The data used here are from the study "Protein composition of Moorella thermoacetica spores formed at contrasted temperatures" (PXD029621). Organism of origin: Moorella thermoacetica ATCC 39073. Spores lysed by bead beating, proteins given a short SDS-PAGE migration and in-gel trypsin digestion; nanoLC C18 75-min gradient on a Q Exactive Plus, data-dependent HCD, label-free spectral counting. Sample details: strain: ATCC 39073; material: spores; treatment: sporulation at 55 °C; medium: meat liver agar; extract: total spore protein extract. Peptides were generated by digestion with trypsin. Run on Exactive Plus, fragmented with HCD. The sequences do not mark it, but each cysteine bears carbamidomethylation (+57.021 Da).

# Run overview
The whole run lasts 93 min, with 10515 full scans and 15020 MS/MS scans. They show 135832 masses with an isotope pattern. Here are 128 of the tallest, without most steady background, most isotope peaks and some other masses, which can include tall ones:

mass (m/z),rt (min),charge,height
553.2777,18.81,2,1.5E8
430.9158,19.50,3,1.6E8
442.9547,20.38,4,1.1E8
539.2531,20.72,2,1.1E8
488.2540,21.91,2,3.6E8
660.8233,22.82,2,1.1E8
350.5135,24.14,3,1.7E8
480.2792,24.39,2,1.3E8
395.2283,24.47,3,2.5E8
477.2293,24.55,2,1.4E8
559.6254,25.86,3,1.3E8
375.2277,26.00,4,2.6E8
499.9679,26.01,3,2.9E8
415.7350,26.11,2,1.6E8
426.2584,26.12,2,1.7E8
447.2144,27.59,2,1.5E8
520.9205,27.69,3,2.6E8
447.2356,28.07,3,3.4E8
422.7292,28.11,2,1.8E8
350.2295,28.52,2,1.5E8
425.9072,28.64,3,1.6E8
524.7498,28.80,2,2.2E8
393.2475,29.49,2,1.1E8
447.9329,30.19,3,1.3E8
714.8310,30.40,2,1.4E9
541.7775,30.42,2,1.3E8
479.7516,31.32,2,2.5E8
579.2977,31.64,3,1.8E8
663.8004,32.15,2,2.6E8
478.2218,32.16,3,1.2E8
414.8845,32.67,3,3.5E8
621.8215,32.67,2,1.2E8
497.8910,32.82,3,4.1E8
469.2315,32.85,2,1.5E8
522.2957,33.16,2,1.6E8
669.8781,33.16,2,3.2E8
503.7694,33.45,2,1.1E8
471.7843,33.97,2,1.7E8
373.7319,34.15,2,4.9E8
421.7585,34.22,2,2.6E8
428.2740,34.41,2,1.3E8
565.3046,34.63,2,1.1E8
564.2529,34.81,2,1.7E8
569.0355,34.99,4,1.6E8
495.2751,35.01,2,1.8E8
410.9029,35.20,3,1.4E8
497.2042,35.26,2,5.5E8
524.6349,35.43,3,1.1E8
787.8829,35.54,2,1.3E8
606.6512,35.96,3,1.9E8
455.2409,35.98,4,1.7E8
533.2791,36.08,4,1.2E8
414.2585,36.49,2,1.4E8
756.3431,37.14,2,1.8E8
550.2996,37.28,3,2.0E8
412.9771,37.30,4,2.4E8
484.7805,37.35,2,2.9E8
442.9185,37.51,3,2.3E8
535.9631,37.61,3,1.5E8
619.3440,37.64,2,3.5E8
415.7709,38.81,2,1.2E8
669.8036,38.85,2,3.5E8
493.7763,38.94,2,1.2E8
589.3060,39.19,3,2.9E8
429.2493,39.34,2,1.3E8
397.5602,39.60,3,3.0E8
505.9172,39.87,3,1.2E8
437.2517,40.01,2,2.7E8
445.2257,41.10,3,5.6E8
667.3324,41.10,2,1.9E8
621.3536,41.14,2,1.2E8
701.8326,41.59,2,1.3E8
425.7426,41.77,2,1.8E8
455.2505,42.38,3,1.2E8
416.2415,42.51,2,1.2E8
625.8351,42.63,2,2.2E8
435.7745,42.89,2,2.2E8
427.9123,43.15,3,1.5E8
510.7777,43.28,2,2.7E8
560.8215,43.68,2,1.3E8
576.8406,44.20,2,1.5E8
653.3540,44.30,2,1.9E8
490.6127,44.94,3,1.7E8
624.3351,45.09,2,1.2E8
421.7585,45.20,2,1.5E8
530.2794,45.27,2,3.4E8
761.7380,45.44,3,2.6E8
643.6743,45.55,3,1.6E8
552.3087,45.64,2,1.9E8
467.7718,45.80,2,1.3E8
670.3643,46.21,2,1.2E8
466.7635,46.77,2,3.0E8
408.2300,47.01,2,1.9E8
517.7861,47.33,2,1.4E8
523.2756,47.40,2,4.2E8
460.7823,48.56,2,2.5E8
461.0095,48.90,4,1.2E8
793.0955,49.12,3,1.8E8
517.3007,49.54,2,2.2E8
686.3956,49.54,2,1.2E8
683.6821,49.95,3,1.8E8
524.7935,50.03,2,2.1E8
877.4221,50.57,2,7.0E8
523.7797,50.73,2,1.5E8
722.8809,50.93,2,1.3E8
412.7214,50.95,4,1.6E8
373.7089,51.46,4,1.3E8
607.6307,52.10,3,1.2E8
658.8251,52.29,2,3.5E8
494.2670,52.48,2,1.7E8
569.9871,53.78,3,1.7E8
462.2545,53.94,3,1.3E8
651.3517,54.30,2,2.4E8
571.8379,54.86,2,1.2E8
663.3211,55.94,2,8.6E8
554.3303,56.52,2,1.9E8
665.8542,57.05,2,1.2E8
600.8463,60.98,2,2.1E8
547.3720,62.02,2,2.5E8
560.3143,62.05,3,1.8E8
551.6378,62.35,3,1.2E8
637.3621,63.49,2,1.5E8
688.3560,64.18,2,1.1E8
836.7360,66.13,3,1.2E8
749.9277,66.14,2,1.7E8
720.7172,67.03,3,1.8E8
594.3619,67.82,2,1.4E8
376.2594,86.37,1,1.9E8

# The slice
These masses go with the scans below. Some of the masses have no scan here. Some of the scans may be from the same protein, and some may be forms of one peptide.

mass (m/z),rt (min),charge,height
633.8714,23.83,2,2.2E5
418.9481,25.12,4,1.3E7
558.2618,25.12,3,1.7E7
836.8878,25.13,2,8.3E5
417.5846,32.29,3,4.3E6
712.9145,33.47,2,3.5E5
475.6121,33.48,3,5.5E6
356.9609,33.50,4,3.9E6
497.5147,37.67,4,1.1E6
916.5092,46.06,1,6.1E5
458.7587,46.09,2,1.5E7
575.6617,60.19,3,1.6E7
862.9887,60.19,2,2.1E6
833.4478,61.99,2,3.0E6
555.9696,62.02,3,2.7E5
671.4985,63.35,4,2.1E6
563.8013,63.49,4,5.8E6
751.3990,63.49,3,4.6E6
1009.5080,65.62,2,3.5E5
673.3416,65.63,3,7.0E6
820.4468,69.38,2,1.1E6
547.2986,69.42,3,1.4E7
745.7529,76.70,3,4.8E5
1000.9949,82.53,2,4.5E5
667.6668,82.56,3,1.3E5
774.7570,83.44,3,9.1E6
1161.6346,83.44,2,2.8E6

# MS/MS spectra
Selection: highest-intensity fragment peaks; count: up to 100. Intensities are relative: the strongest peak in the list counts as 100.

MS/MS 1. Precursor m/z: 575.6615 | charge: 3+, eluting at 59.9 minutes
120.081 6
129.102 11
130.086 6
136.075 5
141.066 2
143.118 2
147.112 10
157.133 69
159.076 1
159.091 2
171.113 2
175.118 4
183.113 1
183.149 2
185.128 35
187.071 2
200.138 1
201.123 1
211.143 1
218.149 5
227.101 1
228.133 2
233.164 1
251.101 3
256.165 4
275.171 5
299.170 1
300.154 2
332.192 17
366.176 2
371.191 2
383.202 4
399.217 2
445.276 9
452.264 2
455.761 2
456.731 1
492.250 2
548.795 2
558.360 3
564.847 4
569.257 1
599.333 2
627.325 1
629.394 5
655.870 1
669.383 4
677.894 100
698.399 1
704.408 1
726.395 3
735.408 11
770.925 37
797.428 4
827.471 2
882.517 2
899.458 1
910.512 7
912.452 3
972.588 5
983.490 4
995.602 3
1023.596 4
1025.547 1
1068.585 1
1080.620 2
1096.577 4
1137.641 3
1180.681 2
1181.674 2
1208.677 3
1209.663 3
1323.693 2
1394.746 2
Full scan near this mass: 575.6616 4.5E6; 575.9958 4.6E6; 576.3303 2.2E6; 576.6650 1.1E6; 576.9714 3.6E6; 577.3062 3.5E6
Call: ALADPERPFVAIIGGAK (prob. 99%)
From: Phosphoglycerate kinase (pgk, Q2RLU1)
Assignments:
  120.081 Imm-F
  129.102 y1-18
  130.086 y1-17
  143.118 internal VA-28
  147.112 y1
  157.133 a2
  159.076 internal AD-28
  171.113 internal VA
  185.128 b2
  187.071 internal AD
  200.138 y2-18
  201.123 y2-17
  218.149 y2
  227.101 internal PE
  228.133 internal IGG
  256.165 b3
  275.171 y3
  299.170 internal IGGA
  300.154 internal LAD
  332.192 y4
  371.191 b4
  383.202 internal PER
  445.276 y5
  548.795 b10^2+
  558.360 y6
  564.847 y11^2+
  627.325 internal PERPF
  629.394 y7
  669.383 y13-17^2+
  677.894 y13^2+
  726.395 internal PERPFV
  735.408 y14^2+
  770.925 y15^2+
  827.471 y16^2+
  972.588 y10
  1068.585 a10
  1096.577 b10

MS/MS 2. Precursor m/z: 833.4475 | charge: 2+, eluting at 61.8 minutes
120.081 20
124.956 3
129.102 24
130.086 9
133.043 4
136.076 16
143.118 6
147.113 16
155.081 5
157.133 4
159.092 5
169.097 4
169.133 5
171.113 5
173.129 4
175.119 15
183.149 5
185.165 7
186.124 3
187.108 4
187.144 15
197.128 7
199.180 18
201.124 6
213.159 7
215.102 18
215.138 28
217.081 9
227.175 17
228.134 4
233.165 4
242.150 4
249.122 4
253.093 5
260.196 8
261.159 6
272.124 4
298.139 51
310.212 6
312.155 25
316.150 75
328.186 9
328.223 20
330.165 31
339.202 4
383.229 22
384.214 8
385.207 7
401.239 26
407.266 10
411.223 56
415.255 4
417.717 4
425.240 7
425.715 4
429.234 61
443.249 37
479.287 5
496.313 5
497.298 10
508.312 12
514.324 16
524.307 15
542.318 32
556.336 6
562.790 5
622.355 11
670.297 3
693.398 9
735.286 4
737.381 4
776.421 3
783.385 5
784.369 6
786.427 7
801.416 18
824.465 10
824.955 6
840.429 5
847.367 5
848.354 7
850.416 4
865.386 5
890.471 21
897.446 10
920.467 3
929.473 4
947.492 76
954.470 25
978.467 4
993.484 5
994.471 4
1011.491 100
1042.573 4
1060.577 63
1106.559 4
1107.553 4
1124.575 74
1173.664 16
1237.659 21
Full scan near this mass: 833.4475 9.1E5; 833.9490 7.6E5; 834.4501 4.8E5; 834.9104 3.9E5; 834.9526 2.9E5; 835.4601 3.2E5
Call: VDTLIIGGGM[Oxidation]ANTFLK (prob. 99%)
From: Phosphoglycerate kinase (pgk, Q2RLU1)
Assignments:
  120.081 Imm-F
  129.102 y1-18
  130.086 y1-17
  143.118 internal IG-28
  147.113 y1
  171.113 internal IG
  187.108 a2
  187.144 internal TL-28
  197.128 internal TL-18
  199.180 internal LI-28
  215.102 b2
  215.138 internal TL
  217.081 internal DT
  227.175 internal LI
  228.134 internal IGG
  233.165 internal FL-28
  249.122 internal TF
  260.196 y2
  261.159 internal FL
  298.139 b3-18
  310.212 internal TLI-18
  312.155 internal DTL-18
  316.150 b3
  328.223 internal TLI
  330.165 internal DTL
  401.239 a4
  407.266 y3
  411.223 b4-18
  429.234 b4
  443.249 internal DTLI
  508.312 y4
  514.324 a5
  524.307 b5-18
  542.318 b5
  562.790 y11^2+
  622.355 y5
  693.398 y6
  840.429 y7
  890.471 y9-64
  897.446 y8
  947.492 y10-64
  954.470 y9
  993.484 y10-18
  994.471 y10-17
  1011.491 y10
  1060.577 y11-64
  1106.559 y11-18
  1107.553 y11-17
  1124.575 y11
  1173.664 y12-64
  1237.659 y12

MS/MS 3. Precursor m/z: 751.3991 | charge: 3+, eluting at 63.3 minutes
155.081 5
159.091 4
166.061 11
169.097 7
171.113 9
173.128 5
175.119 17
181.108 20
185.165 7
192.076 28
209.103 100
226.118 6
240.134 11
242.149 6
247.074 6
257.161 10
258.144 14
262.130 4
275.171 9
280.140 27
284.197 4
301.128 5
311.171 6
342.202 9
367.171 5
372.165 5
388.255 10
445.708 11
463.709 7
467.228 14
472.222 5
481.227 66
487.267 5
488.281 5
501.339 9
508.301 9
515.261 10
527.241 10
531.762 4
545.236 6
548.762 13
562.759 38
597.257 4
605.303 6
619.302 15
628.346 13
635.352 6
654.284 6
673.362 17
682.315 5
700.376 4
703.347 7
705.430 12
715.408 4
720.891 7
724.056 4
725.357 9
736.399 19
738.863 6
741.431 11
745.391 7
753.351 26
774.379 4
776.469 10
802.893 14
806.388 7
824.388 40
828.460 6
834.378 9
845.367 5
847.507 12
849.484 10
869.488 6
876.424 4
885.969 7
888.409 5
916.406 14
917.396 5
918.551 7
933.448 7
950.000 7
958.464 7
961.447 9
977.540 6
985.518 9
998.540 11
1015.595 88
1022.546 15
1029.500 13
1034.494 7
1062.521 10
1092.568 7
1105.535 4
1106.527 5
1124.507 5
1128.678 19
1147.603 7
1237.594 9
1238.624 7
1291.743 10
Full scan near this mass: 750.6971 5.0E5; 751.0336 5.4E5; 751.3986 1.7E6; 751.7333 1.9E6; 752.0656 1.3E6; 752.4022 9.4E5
Call: AHASTEGVAHYLPAAAGFLLQK (prob. 99%)
From: Phosphoglycerate kinase (pgk, Q2RLU1)
Assignments:
  169.097 internal PA
  171.113 internal VA
  181.108 a2
  209.103 b2
  240.134 internal PAA
  242.149 internal LQ
  257.161 y2-18
  258.144 y2-17
  262.130 b3-18
  275.171 y2
  280.140 b3
  301.128 internal HY
  311.171 internal PAAA
  367.171 b4
  372.165 internal AHY
  388.255 y3
  472.222 b10-18^2+
  481.227 b10^2+
  501.339 y4
  508.301 y10^2+
  515.261 internal PAAAGF
  562.759 b11^2+
  597.257 b6
  619.302 b12^2+
  654.284 b7
  703.347 b14^2+
  705.430 y6
  725.357 a8
  738.863 b15^2+
  745.391 precursor-18^3+
  753.351 b8
  774.379 b16^2+
  776.469 y7
  802.893 b17^2+
  824.388 b9
  828.460 y16^2+
  847.507 y8
  876.424 b18^2+
  933.448 a10
  961.447 b10
  1015.595 y10
  1022.546 y20^2+
  1124.507 b11
  1128.678 y11
  1237.594 b12
  1291.743 y12

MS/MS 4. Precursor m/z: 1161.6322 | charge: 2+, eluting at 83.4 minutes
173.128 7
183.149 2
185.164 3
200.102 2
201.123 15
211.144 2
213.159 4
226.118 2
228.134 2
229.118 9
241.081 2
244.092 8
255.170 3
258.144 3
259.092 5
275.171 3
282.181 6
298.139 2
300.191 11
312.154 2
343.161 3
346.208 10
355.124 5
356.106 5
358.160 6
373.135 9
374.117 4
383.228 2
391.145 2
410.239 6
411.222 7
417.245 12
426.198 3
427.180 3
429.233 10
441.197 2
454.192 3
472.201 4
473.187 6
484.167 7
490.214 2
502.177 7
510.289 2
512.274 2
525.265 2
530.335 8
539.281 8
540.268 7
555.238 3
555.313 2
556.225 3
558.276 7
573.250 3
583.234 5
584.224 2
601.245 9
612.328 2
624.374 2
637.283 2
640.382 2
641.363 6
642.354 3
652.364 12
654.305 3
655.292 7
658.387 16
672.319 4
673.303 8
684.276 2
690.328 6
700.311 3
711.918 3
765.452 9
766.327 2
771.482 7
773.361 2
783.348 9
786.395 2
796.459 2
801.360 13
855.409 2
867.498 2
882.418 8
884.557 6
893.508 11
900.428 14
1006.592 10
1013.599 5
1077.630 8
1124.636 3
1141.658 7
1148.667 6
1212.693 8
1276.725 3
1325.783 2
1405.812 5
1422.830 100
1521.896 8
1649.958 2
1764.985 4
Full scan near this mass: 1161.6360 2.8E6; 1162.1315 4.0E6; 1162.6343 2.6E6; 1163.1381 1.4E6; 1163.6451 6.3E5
Call: SLVEEDQVPLAQELIQLAAQK (prob. 99%)
From: Phosphoglycerate kinase (pgk, Q2RLU1)
Assignments:
  173.128 a2
  183.149 internal PL-28
  185.164 internal LV-28
  200.102 internal AQ
  201.123 b2
  211.144 internal PL
  213.159 internal LV
  228.134 internal QV
  229.118 internal VE
  241.081 internal EE-18
  244.092 internal DQ
  258.144 y2-17
  259.092 internal EE
  275.171 y2
  282.181 b3-18
  300.191 b3
  343.161 internal DQV
  346.208 y3
  355.124 internal EDQ-18
  356.106 internal EED-18
  358.160 internal VEE
  373.135 internal EDQ
  374.117 internal EED
  410.239 internal PLAQ
  411.222 b4-18
  417.245 y4
  429.233 b4
  472.201 internal EDQV
  473.187 internal VEED
  502.177 internal EEDQ
  539.281 internal PLAQE
  540.268 b5-18
  558.276 b5
  641.363 y6-17
  652.364 internal PLAQEL
  655.292 b6-18
  658.387 y6
  673.303 b6
  711.918 y13^2+
  773.361 a7
  783.348 b7-18
  801.360 b7
  882.418 b8-18
  884.557 y8
  900.428 b8
  1013.599 y9
  1124.636 y10-17
  1141.658 y10
  1212.693 y11
  1325.783 y12
  1405.812 y13-17
  1422.830 y13
  1521.896 y14
  1649.958 y15
  1764.985 y16

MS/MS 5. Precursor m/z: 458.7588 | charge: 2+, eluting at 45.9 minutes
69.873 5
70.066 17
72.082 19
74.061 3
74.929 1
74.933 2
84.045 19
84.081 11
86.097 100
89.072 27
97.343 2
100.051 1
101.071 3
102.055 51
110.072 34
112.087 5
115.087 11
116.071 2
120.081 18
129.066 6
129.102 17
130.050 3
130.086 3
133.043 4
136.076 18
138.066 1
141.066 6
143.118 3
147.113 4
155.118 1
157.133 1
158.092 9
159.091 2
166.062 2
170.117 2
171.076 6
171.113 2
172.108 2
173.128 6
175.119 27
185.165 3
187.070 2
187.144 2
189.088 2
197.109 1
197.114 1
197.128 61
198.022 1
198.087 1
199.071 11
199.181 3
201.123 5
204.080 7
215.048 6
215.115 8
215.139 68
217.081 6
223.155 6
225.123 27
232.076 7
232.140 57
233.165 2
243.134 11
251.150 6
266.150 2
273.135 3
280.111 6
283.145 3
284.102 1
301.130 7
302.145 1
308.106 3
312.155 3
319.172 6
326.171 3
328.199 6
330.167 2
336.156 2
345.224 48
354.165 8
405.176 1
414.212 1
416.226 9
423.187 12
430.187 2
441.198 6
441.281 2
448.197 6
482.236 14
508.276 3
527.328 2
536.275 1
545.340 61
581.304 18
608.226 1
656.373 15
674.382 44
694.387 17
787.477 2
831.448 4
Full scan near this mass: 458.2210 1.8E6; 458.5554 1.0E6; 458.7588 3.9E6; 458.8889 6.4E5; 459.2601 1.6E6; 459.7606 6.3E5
Call: ELESLLGR (prob. 99%)
From: Phosphoglycerate kinase (pgk, Q2RLU1)
Assignments:
  84.045 Imm-E-18
  86.097 Imm-L/I
  102.055 a1
  112.087 Imm-R-17
  143.118 internal LG-28
  158.092 y1-17
  171.113 internal LG
  173.128 internal SL-28
  175.119 y1
  189.088 internal ES-28
  199.071 internal ES-18
  201.123 internal SL
  215.115 y2-17
  215.139 a2
  217.081 internal ES
  225.123 b2-18
  232.140 y2
  243.134 b2
  312.155 internal LES-18
  328.199 y3-17
  330.167 internal LES
  345.224 y3
  354.165 b3-18
  441.198 b4-18
  441.281 y4-17
  527.328 y5-18
  545.340 y5
  656.373 y6-18
  674.382 y6
Likely interfering peptide: ACFYHLVYSGR [z=3] - b2 232.076, y3 319.172, y4 482.236, y5 581.304, y6 694.387, y7 831.448

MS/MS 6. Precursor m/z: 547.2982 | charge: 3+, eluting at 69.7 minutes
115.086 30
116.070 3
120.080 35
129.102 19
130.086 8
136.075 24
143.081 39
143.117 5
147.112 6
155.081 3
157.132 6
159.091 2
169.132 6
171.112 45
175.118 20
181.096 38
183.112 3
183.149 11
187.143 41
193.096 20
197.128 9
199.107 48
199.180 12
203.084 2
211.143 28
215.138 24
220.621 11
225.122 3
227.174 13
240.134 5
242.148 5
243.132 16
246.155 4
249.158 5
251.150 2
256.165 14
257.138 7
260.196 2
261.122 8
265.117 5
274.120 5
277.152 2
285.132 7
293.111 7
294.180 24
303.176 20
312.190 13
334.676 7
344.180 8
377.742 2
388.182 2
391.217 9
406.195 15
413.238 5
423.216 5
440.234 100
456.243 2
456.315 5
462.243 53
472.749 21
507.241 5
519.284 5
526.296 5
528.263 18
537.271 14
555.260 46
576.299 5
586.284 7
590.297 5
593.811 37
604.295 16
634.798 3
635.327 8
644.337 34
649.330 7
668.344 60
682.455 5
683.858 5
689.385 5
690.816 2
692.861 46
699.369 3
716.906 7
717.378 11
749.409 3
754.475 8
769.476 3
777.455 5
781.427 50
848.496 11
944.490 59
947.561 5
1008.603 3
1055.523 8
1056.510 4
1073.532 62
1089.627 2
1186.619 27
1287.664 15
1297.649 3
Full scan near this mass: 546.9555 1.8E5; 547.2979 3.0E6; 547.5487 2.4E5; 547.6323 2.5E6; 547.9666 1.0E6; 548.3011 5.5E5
Call: AALPTIEYLLDHGAR (prob. 99%)
From: Phosphoglycerate kinase (pgk, Q2RLU1)
Assignments:
  115.086 a2
  136.075 Imm-Y
  143.081 b2
  171.112 internal PT-28
  175.118 y1
  181.096 internal PT-18
  183.149 internal LP-28
  187.143 internal TI-28
  197.128 internal TI-18
  199.107 internal PT
  199.180 internal LL-28
  211.143 internal LP
  215.138 internal TI
  220.621 y4^2+
  225.122 internal IE-18
  227.174 internal LL
  243.132 internal IE
  246.155 y2
  249.158 internal YL-28
  256.165 b3
  265.117 internal EY-28
  277.152 internal YL
  293.111 internal EY
  294.180 internal LPT-18
  303.176 y3
  312.190 internal LPT
  334.676 y6^2+
  344.180 internal TIE
  388.182 internal IEY-18
  391.217 y7^2+
  406.195 internal IEY
  440.234 y4
  462.243 y12^3+
  472.749 y8^2+
  507.241 internal TIEY
  528.263 y9-18^2+
  537.271 y9^2+
  555.260 y5
  593.811 y10^2+
  604.295 internal PTIEY
  635.327 y11-18^2+
  644.337 y11^2+
  668.344 y6
  683.858 y12-18^2+
  692.861 y12^2+
  717.378 internal PTIEYL
  749.409 y13^2+
  781.427 y7
  944.490 y8
  1055.523 y9-18
  1056.510 y9-17
  1073.532 y9
  1186.619 y10
  1287.664 y11

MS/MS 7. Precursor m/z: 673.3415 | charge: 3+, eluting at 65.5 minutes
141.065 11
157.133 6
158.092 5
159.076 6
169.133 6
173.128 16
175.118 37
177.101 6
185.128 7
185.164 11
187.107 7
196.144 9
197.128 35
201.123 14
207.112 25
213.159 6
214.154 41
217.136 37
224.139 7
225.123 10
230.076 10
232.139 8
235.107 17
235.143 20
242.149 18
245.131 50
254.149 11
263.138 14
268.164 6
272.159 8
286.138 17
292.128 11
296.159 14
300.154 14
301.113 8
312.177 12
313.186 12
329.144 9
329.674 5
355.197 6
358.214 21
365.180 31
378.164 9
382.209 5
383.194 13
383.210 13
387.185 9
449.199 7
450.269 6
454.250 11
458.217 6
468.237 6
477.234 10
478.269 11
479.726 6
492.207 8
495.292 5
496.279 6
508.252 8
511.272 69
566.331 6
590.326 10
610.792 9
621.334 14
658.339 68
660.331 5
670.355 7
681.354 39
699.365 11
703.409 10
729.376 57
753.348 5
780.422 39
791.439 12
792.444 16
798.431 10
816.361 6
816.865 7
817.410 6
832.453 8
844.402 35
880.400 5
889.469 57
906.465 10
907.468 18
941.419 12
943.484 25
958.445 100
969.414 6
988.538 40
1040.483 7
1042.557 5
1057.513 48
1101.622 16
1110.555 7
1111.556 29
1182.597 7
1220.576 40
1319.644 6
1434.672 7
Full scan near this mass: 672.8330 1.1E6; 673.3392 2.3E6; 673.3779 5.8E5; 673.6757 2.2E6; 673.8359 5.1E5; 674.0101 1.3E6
Call: QLASLADVYVNDAFGAAHR (prob. 99%)
From: Phosphoglycerate kinase (pgk, Q2RLU1)
Assignments:
  141.065 internal AS-18
  157.133 internal LA-28
  158.092 y1-17
  159.076 internal AS
  173.128 internal SL-28
  175.118 y1
  185.128 internal LA
  201.123 internal SL
  214.154 a2
  224.139 b2-18
  225.123 b2-17
  230.076 internal ND
  235.143 internal VY-28
  242.149 b2
  254.149 internal LAS-18
  263.138 internal VY
  272.159 internal LAS
  286.138 internal ADV
  296.159 b3-17
  300.154 internal LAD
  301.113 internal NDA
  312.177 y2
  313.186 b3
  329.144 internal VND
  329.674 y6^2+
  378.164 internal DVY
  382.209 b4-18
  383.194 b4-17
  383.210 y3
  387.185 internal SLAD
  449.199 internal ADVY
  454.250 y4
  477.234 internal DVYV
  479.726 y9^2+
  492.207 internal YVND
  495.292 b5-18
  496.279 b5-17
  511.272 y5
  566.331 b6-18
  610.792 y11^2+
  658.339 y6
  660.331 y12^2+
  681.354 b7-18
  699.365 b7
  729.376 y7
  780.422 b8-18
  798.431 b8
  844.402 y8
  941.419 y9-17
  943.484 b9-18
  958.445 y9
  1040.483 y10-17
  1042.557 b10-18
  1057.513 y10
  1220.576 y11
  1319.644 y12
  1434.672 y13
Likely interfering peptide: YAGFDGIIFEGR [z=2] - y2 232.139, b2 235.107, b3 292.128, y4 508.252, y5 621.334, y7 791.439, y8 906.465, y10 1110.555

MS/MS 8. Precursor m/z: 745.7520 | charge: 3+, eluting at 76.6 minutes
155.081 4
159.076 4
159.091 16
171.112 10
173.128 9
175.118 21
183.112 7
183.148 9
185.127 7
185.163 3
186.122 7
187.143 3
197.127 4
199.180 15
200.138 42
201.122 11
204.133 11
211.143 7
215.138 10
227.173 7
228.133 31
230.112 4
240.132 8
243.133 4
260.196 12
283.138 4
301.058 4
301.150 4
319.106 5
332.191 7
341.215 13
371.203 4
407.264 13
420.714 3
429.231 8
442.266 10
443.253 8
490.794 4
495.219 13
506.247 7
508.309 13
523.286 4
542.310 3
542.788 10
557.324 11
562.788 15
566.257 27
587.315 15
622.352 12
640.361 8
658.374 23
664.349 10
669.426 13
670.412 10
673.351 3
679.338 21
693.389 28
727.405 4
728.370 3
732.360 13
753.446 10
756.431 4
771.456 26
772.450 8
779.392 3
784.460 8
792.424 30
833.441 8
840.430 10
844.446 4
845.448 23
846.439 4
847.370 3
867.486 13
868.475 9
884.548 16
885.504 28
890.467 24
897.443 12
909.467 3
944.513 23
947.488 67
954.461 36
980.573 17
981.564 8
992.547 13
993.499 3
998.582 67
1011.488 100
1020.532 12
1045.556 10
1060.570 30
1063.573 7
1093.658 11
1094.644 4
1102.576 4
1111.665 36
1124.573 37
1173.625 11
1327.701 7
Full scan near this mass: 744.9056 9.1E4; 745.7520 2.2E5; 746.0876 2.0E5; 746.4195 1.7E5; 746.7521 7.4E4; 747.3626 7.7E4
Against scan 2, this peptide measures about 569.35 Da heavier. Recurring here: that scan's y5, y6, y7, y8, y9, y10, y11 and y11^2+. Moved by the same mass: that scan's b2 to 784.460 (b7 here), b3 to 885.504 (b8 here), b4 to 998.582 (b9 here), b5 to 1111.665 (b10 here).
Call: NLLTKVDTLIIGGGM[Oxidation]ANTFLK (prob. 99%)
From: Phosphoglycerate kinase (pgk, Q2RLU1)
Assignments:
  171.112 internal IG
  187.143 internal LT-28
  197.127 internal LT-18
  199.180 internal LL-28
  200.138 a2
  204.133 y3^2+
  215.138 internal LT
  227.173 internal LL
  228.133 b2
  260.196 y2
  319.106 internal GGGM[Oxidation]
  341.215 b3
  407.264 y3
  420.714 y7^2+
  429.231 internal VDTL
  442.266 b4
  443.253 b8^2+
  490.794 b9-18^2+
  506.247 y10^2+
  508.309 y4
  562.788 y11^2+
  622.352 y5
  669.426 b6
  693.389 y6
  784.460 b7
  833.441 y16^2+
  840.430 y7
  867.486 b8-18
  868.475 b8-17
  885.504 b8
  890.467 y9-64
  897.443 y8
  947.488 y10-64
  954.461 y9
  980.573 b9-18
  981.564 b9-17
  998.582 b9
  1011.488 y10
  1060.570 y11-64
  1093.658 b10-18
  1094.644 b10-17
  1111.665 b10
  1124.573 y11

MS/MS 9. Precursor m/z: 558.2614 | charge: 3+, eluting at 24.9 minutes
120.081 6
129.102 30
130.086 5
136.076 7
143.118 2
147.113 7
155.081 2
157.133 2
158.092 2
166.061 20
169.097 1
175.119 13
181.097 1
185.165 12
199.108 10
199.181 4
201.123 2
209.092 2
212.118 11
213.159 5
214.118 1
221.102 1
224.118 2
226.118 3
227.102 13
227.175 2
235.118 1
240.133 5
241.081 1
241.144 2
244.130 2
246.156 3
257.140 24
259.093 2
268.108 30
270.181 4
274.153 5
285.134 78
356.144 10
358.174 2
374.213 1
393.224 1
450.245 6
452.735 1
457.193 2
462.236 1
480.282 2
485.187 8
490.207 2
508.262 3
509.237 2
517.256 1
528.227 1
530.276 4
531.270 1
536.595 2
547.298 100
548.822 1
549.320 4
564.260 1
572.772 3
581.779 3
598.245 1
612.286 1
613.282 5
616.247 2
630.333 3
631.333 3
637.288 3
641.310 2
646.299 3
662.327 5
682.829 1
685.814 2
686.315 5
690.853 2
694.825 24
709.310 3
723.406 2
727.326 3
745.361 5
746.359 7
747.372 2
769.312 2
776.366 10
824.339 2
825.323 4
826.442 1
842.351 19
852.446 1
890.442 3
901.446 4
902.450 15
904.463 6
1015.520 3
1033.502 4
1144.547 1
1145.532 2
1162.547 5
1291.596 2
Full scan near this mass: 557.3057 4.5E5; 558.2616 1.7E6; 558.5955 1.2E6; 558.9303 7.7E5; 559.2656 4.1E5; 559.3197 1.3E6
Call: FHPEEEKNDPGFAR (prob. 99%)
From: Phosphoglycerate kinase (pgk, Q2RLU1)
Assignments:
  120.081 Imm-F
  155.081 internal PG
  158.092 y1-17
  175.119 y1
  199.108 internal PE-28
  209.092 internal PE-18
  227.102 internal PE
  235.118 internal HP
  241.081 internal EE-18
  246.156 y2
  257.140 a2
  259.093 internal EE
  274.153 y5^2+
  285.134 b2
  356.144 internal PEE
  358.174 internal KND
  393.224 y3
  450.245 y4
  452.735 y8^2+
  485.187 internal PEEE
  509.237 y13^3+
  517.256 y9^2+
  530.276 y5-17
  547.298 y5
  572.772 y10-18^2+
  581.779 y10^2+
  613.282 internal PEEEK
  637.288 y11-18^2+
  646.299 y11^2+
  662.327 y6
  685.814 y12-18^2+
  686.315 y12-17^2+
  694.825 y12^2+
  727.326 internal PEEEKN
  769.312 b6
  776.366 y7
  904.463 y8
  1033.502 y9
  1144.547 y10-18
  1162.547 y10
  1291.596 y11

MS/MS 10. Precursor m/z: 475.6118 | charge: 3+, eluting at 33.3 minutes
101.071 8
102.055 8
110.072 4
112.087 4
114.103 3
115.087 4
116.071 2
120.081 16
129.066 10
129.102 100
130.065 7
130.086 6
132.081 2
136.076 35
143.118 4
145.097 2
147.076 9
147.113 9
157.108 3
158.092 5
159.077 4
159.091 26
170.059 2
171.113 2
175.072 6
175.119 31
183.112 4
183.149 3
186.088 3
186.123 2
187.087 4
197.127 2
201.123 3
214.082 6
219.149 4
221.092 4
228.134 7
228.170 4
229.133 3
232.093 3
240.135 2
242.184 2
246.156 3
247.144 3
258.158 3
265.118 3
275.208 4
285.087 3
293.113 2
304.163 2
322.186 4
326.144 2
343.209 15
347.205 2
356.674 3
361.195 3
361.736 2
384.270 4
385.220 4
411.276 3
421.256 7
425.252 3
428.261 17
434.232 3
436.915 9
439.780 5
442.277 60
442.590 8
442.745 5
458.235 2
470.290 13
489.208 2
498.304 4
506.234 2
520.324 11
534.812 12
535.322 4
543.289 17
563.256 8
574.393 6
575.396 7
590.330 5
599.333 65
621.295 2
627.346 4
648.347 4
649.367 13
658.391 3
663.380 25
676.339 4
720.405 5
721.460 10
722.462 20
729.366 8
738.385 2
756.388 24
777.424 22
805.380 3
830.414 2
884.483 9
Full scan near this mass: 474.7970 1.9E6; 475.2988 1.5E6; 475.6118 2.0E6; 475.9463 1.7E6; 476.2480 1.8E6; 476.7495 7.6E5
Call: VKEELRLDPVAR (prob. 98%)
From: Phosphoglycerate kinase (pgk, Q2RLU1)
Assignments:
  102.055 Imm-E
  112.087 Imm-R-17
  157.108 y1-18
  158.092 y1-17
  175.119 y1
  228.170 b2
  246.156 y2
  385.220 internal RLD
  425.252 y4-17
  442.277 y4
  442.590 y11^3+
  470.290 y8^2+
  498.304 internal LRLD
  534.812 y9^2+
  663.380 y11^2+

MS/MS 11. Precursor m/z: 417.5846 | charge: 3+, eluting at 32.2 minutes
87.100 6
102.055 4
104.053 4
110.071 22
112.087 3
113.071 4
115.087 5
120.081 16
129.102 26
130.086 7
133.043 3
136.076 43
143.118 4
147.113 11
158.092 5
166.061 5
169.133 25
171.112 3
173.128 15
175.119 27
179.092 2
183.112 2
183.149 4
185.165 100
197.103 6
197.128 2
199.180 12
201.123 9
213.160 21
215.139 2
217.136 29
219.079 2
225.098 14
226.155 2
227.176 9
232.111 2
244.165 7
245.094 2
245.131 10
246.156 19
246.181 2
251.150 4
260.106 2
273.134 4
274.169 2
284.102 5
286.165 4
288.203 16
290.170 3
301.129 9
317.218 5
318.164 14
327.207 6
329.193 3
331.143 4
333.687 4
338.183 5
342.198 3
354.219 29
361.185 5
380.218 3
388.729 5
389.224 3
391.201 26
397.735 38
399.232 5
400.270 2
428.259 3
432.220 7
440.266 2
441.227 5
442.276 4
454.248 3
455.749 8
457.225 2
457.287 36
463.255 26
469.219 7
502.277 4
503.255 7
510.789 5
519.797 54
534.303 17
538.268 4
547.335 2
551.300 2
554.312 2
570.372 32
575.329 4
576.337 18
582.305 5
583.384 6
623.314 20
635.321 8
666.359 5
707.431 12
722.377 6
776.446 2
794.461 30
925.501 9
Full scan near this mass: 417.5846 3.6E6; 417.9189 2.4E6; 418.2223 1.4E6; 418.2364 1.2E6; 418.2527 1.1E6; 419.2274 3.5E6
Call: VILMSHLGRPK (prob. 99%)
From: Phosphoglycerate kinase (pgk, Q2RLU1)
Assignments:
  104.053 Imm-M
  110.071 Imm-H
  112.087 Imm-R-17
  129.102 y1-18
  130.086 y1-17
  143.118 internal LG-28
  147.113 y1
  171.112 internal LG
  185.165 a2
  197.103 internal SH-28
  199.180 internal IL-28
  213.160 b2
  217.136 internal LM-28
  219.079 internal MS
  225.098 internal SH
  226.155 y2-18
  227.176 internal IL
  244.165 y2
  245.131 internal LM
  251.150 internal HL
  338.183 internal SHL
  354.219 y6^2+
  388.729 b7-18^2+
  389.224 y7-17^2+
  397.735 b7^2+
  400.270 y3
  440.266 y4-17
  454.248 y8-18^2+
  457.287 b4
  463.255 y8^2+
  510.789 y9-18^2+
  519.797 y9^2+
  570.372 y5
  576.337 y10^2+
  707.431 y6
  776.446 b7-18
  794.461 b7
  925.501 y8

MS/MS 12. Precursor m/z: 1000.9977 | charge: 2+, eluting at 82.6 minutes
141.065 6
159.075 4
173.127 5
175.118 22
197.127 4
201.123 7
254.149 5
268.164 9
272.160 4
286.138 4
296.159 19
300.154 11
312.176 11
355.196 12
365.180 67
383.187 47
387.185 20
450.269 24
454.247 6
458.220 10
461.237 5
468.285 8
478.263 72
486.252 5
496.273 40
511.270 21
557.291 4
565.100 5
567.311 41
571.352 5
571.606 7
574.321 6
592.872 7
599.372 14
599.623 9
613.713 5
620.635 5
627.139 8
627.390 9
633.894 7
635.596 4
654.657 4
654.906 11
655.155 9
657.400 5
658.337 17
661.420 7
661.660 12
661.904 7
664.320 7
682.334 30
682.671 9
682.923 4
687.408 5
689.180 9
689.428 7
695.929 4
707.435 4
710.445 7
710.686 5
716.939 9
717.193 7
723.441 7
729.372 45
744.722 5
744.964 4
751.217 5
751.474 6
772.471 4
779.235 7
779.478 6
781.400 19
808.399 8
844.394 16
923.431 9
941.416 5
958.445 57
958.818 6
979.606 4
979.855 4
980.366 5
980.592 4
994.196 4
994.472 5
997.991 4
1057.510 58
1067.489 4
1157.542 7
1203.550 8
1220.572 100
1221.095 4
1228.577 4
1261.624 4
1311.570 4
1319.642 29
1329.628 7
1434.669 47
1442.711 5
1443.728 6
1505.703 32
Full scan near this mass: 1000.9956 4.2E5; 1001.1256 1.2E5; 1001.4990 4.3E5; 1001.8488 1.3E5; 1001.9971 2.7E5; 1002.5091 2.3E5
Against scan 7, this peptide measures about 17.02 Da lighter. The peaks in common include scan 7's y6, y7, y8, y9, y10, y11, y12 and y13. Shifted by that mass: that scan's b3 to 296.159, b7 to 682.334, b8 to 781.400.
Call: [Gln->pyro-Glu]-QLASLADVYVNDAFGAAHR (prob. 99%)
From: Phosphoglycerate kinase (pgk, Q2RLU1)
Assignments:
  141.065 internal AS-18
  159.075 internal AS
  173.127 internal SL-28
  175.118 y1
  197.127 a2
  201.123 internal SL
  254.149 internal LAS-18
  268.164 a3
  272.160 internal LAS
  286.138 internal ADV
  296.159 b3
  300.154 internal LAD
  312.176 y2
  355.196 a4
  365.180 b4-18
  383.187 b4
  387.185 internal SLAD
  454.247 y4
  478.263 b5-18
  496.273 b5
  511.270 y5
  567.311 b6
  658.337 y6
  664.320 b7-18
  682.334 b7
  729.372 y7
  781.400 b8
  844.394 y8
  941.416 y9-17
  958.445 y9
  1057.510 y10
  1203.550 y11-17
  1220.572 y11
  1319.642 y12
  1434.669 y13
  1505.703 y14
Likely interfering peptide: IPSYLLSVDTDGLSVLTAYADGKFEAEK [z=3] - b4 461.237, b5 574.321, b6 687.408, y9 994.472, y10 1157.542, y11 1228.577, b12 1261.624, y12 1329.628, y13 1442.711

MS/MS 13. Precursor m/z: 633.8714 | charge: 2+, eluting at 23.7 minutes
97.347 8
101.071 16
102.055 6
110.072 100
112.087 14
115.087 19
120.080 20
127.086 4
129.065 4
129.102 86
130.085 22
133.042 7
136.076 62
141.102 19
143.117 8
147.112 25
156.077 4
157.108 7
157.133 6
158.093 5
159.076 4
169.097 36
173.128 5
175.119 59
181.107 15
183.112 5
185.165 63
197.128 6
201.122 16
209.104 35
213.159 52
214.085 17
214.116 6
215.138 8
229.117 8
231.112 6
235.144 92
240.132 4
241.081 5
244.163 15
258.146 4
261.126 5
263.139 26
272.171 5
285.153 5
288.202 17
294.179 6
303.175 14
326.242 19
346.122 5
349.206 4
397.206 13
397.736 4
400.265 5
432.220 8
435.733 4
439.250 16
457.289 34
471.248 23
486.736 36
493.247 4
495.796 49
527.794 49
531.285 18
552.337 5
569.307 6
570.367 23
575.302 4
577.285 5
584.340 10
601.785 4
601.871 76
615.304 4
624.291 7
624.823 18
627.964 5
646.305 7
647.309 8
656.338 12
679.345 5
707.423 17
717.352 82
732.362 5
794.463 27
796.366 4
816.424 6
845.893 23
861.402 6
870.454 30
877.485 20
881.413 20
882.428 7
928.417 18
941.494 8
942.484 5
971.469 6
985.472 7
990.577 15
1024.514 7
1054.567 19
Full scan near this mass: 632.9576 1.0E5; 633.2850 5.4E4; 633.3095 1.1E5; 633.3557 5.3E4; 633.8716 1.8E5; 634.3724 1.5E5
Relative to scan 11, this peptide measures about 16.00 Da heavier. Shared peaks include scan 11's b2, y1, y2, y3, y5 and y6. Shifted by that mass, divided by the ion's charge: scan 11's y8 to 941.494, y8^2+ to 471.248, y9^2+ to 527.794, y10^2+ to 584.340.
Call: VILM[Oxidation]SHLGRPK (prob. 99%)
From: Phosphoglycerate kinase (pgk, Q2RLU1)
Assignments:
  110.072 Imm-H
  112.087 Imm-R-17
  129.102 y1-18
  130.085 y1-17
  147.112 y1
  185.165 a2
  213.159 b2
  244.163 y2
  326.242 b3
  397.736 y7^2+
  400.265 y3
  439.250 y8-64^2+
  457.289 y4
  471.248 y8^2+
  495.796 y9-64^2+
  527.794 y9^2+
  552.337 y10-64^2+
  570.367 y5
  584.340 y10^2+
  601.871 precursor-64^2+
  707.423 y6
  794.463 y7
  941.494 y8
  990.577 y9-64
  1054.567 y9

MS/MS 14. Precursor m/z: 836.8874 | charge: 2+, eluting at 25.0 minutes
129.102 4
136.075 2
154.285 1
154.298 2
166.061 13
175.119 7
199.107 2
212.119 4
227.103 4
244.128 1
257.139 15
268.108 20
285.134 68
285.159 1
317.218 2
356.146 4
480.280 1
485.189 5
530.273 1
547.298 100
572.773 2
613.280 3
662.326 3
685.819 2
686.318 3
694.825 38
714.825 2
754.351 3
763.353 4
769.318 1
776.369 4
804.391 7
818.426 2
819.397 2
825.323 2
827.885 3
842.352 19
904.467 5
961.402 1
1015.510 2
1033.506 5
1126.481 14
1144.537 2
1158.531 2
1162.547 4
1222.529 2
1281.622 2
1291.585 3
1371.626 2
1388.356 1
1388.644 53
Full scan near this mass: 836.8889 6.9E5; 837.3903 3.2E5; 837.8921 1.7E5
The same neutral mass as scan 9, at another charge and at about the same time. Shared peaks include that scan's y5, y6, y7, y8, y9, y10, y11 and y12^2+.
Call: FHPEEEKNDPGFAR (prob. 99%)
From: Phosphoglycerate kinase (pgk, Q2RLU1)
Assignments:
  175.119 y1
  199.107 internal PE-28
  227.103 internal PE
  257.139 a2
  285.134 b2
  356.146 internal PEE
  485.189 internal PEEE
  530.273 y5-17
  547.298 y5
  572.773 y10-18^2+
  613.280 internal PEEEK
  662.326 y6
  685.819 y12-18^2+
  686.318 y12-17^2+
  694.825 y12^2+
  754.351 y13-18^2+
  763.353 y13^2+
  769.318 b6
  776.369 y7
  827.885 precursor-18^2+
  904.467 y8
  1033.506 y9
  1126.481 b9
  1144.537 y10-18
  1162.547 y10
  1291.585 y11
  1371.626 y12-17
  1388.644 y12

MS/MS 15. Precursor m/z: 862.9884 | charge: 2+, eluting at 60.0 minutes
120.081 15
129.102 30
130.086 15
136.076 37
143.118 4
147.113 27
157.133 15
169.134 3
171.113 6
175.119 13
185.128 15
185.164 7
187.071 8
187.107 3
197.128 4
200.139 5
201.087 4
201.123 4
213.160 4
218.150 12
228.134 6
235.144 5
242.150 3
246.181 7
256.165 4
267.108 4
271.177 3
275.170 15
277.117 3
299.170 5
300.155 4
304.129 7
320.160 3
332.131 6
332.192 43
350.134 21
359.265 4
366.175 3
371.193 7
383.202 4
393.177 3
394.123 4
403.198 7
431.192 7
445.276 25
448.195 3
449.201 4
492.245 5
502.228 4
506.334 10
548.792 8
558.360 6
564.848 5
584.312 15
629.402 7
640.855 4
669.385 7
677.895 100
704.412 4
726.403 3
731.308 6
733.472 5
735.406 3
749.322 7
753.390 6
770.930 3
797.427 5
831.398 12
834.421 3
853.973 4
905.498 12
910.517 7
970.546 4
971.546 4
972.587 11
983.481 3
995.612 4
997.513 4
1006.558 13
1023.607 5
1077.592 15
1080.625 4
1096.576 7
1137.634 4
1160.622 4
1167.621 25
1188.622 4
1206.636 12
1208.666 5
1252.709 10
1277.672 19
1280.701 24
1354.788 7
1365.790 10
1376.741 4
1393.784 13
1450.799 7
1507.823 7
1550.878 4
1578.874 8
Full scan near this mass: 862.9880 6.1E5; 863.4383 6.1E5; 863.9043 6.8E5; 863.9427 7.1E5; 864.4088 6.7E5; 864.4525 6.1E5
Same neutral mass as scan 1, at another charge and at about the same time. Recurring here: that scan's y5, y6, y7, y10, y11^2+, y13^2+, y14^2+ and y15^2+.
Call: ALADPERPFVAIIGGAK (prob. 99%)
From: Phosphoglycerate kinase (pgk, Q2RLU1)
Assignments:
  120.081 Imm-F
  129.102 y1-18
  130.086 y1-17
  143.118 internal VA-28
  147.113 y1
  157.133 a2
  171.113 internal VA
  185.128 b2
  200.139 y2-18
  201.123 y2-17
  218.150 y2
  228.134 internal IGG
  256.165 b3
  275.170 y3
  299.170 internal IGGA
  300.155 internal LAD
  332.192 y4
  371.193 b4
  383.202 internal PER
  445.276 y5
  548.792 b10^2+
  558.360 y6
  564.848 y11^2+
  584.312 b11^2+
  629.402 y7
  640.855 b12^2+
  669.385 y13-17^2+
  677.895 y13^2+
  726.403 y14-18^2+
  735.406 y14^2+
  753.390 b7
  770.930 y15^2+
  972.587 y10
  997.513 b9
  1096.576 b10
  1167.621 b11
  1252.709 a12
  1280.701 b12
  1354.788 y13
  1365.790 a13
  1393.784 b13
  1450.799 b14
  1507.823 b15
  1550.878 a16
  1578.874 b16
Likely interfering peptide: EGYVAEATGDNIFIVK [z=2] - b2 187.071, y2 246.181, b3 350.134, y3 359.265, b4 449.201, y4 506.334, y9 1006.558, y10 1077.592, y11 1206.636, y12 1277.672, y13 1376.741

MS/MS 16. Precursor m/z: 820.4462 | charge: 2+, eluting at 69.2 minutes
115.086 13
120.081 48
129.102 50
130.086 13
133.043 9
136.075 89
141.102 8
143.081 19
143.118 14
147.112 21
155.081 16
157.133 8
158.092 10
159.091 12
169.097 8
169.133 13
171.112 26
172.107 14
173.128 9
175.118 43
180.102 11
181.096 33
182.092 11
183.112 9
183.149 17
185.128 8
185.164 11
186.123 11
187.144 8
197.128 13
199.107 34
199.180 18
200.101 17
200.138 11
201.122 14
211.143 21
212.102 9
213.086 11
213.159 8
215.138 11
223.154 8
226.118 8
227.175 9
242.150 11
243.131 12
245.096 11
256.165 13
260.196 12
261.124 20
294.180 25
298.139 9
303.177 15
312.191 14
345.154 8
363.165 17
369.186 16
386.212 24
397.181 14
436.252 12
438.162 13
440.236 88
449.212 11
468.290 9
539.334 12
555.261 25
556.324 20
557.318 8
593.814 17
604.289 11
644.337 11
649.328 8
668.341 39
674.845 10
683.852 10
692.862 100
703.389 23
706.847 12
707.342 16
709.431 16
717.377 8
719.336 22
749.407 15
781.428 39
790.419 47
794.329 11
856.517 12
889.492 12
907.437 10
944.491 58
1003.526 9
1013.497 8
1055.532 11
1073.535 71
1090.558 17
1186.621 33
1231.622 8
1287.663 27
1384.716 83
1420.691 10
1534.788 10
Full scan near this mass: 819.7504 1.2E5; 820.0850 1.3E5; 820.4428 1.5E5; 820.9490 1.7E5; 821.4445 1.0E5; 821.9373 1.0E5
Same neutral mass as scan 6, at another charge. Shared peaks include scan 6's y8, y9, y10, y10^2+, y11, y11^2+, y12^2+ and y13^2+.
Call: AALPTIEYLLDHGAR (prob. 99%)
From: Phosphoglycerate kinase (pgk, Q2RLU1)
Assignments:
  115.086 a2
  136.075 Imm-Y
  143.081 b2
  157.133 internal AL-28
  158.092 y1-17
  171.112 internal PT-28
  175.118 y1
  181.096 internal PT-18
  183.149 internal LP-28
  185.128 internal AL
  187.144 internal TI-28
  197.128 internal TI-18
  199.107 internal PT
  199.180 internal LL-28
  211.143 internal LP
  215.138 internal TI
  227.175 internal LL
  243.131 internal IE
  256.165 b3
  294.180 internal LPT-18
  303.177 y3
  312.191 internal LPT
  436.252 b5-18
  440.236 y4
  555.261 y5
  593.814 y10^2+
  644.337 y11^2+
  668.341 y6
  683.852 y12-18^2+
  692.862 y12^2+
  717.377 internal PTIEYL
  749.407 y13^2+
  781.428 y7
  944.491 y8
  1055.532 y9-18
  1073.535 y9
  1186.621 y10
  1287.663 y11
  1384.716 y12
Likely interfering peptide: QAYPDVHIICGLSNVSFGLPNR [z=3] - b2 200.101, b3 363.165, y3 386.212, y6 703.389, y7 790.419, y8 889.492, y9 1003.526, y10 1090.558, y13 1420.691

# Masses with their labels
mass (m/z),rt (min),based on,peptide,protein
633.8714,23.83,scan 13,VILM[Oxidation]SHLGRPK,pgk
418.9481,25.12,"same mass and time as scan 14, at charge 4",FHPEEEKNDPGFAR,pgk
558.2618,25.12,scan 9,FHPEEEKNDPGFAR,pgk
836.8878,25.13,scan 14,FHPEEEKNDPGFAR,pgk
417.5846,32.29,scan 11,VILMSHLGRPK,pgk
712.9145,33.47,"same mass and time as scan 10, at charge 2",VKEELRLDPVAR,pgk
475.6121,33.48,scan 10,VKEELRLDPVAR,pgk
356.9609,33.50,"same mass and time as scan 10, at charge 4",VKEELRLDPVAR,pgk
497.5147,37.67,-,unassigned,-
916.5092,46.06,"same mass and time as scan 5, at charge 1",ELESLLGR,pgk
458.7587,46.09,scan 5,ELESLLGR,pgk
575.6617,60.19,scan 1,ALADPERPFVAIIGGAK,pgk
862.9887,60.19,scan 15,ALADPERPFVAIIGGAK,pgk
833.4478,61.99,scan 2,VDTLIIGGGM[Oxidation]ANTFLK,pgk
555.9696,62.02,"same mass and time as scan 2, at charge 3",VDTLIIGGGM[Oxidation]ANTFLK,pgk
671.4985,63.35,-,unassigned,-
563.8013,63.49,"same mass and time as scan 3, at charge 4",AHASTEGVAHYLPAAAGFLLQK,pgk
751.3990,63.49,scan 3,AHASTEGVAHYLPAAAGFLLQK,pgk
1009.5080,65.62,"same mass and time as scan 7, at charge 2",QLASLADVYVNDAFGAAHR,pgk
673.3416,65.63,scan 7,QLASLADVYVNDAFGAAHR,pgk
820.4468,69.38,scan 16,AALPTIEYLLDHGAR,pgk
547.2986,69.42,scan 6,AALPTIEYLLDHGAR,pgk
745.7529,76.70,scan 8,NLLTKVDTLIIGGGM[Oxidation]ANTFLK,pgk
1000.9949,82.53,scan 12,[Gln->pyro-Glu]-QLASLADVYVNDAFGAAHR,pgk
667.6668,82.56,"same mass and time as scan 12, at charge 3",[Gln->pyro-Glu]-QLASLADVYVNDAFGAAHR,pgk
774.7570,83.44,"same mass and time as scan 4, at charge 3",SLVEEDQVPLAQELIQLAAQK,pgk
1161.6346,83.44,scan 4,SLVEEDQVPLAQELIQLAAQK,pgk

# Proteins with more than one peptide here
- Scans 1, 2, 3, 4, 5, 6, 7, 8, 9, 10, 11, 12, 13, 14, 15 and 16: 11 peptides of Phosphoglycerate kinase (pgk, Q2RLU1). These scans cover residues 39-64, 67-86, 119-173, 181-197, 207-227 and 236-256 of its 393 residues.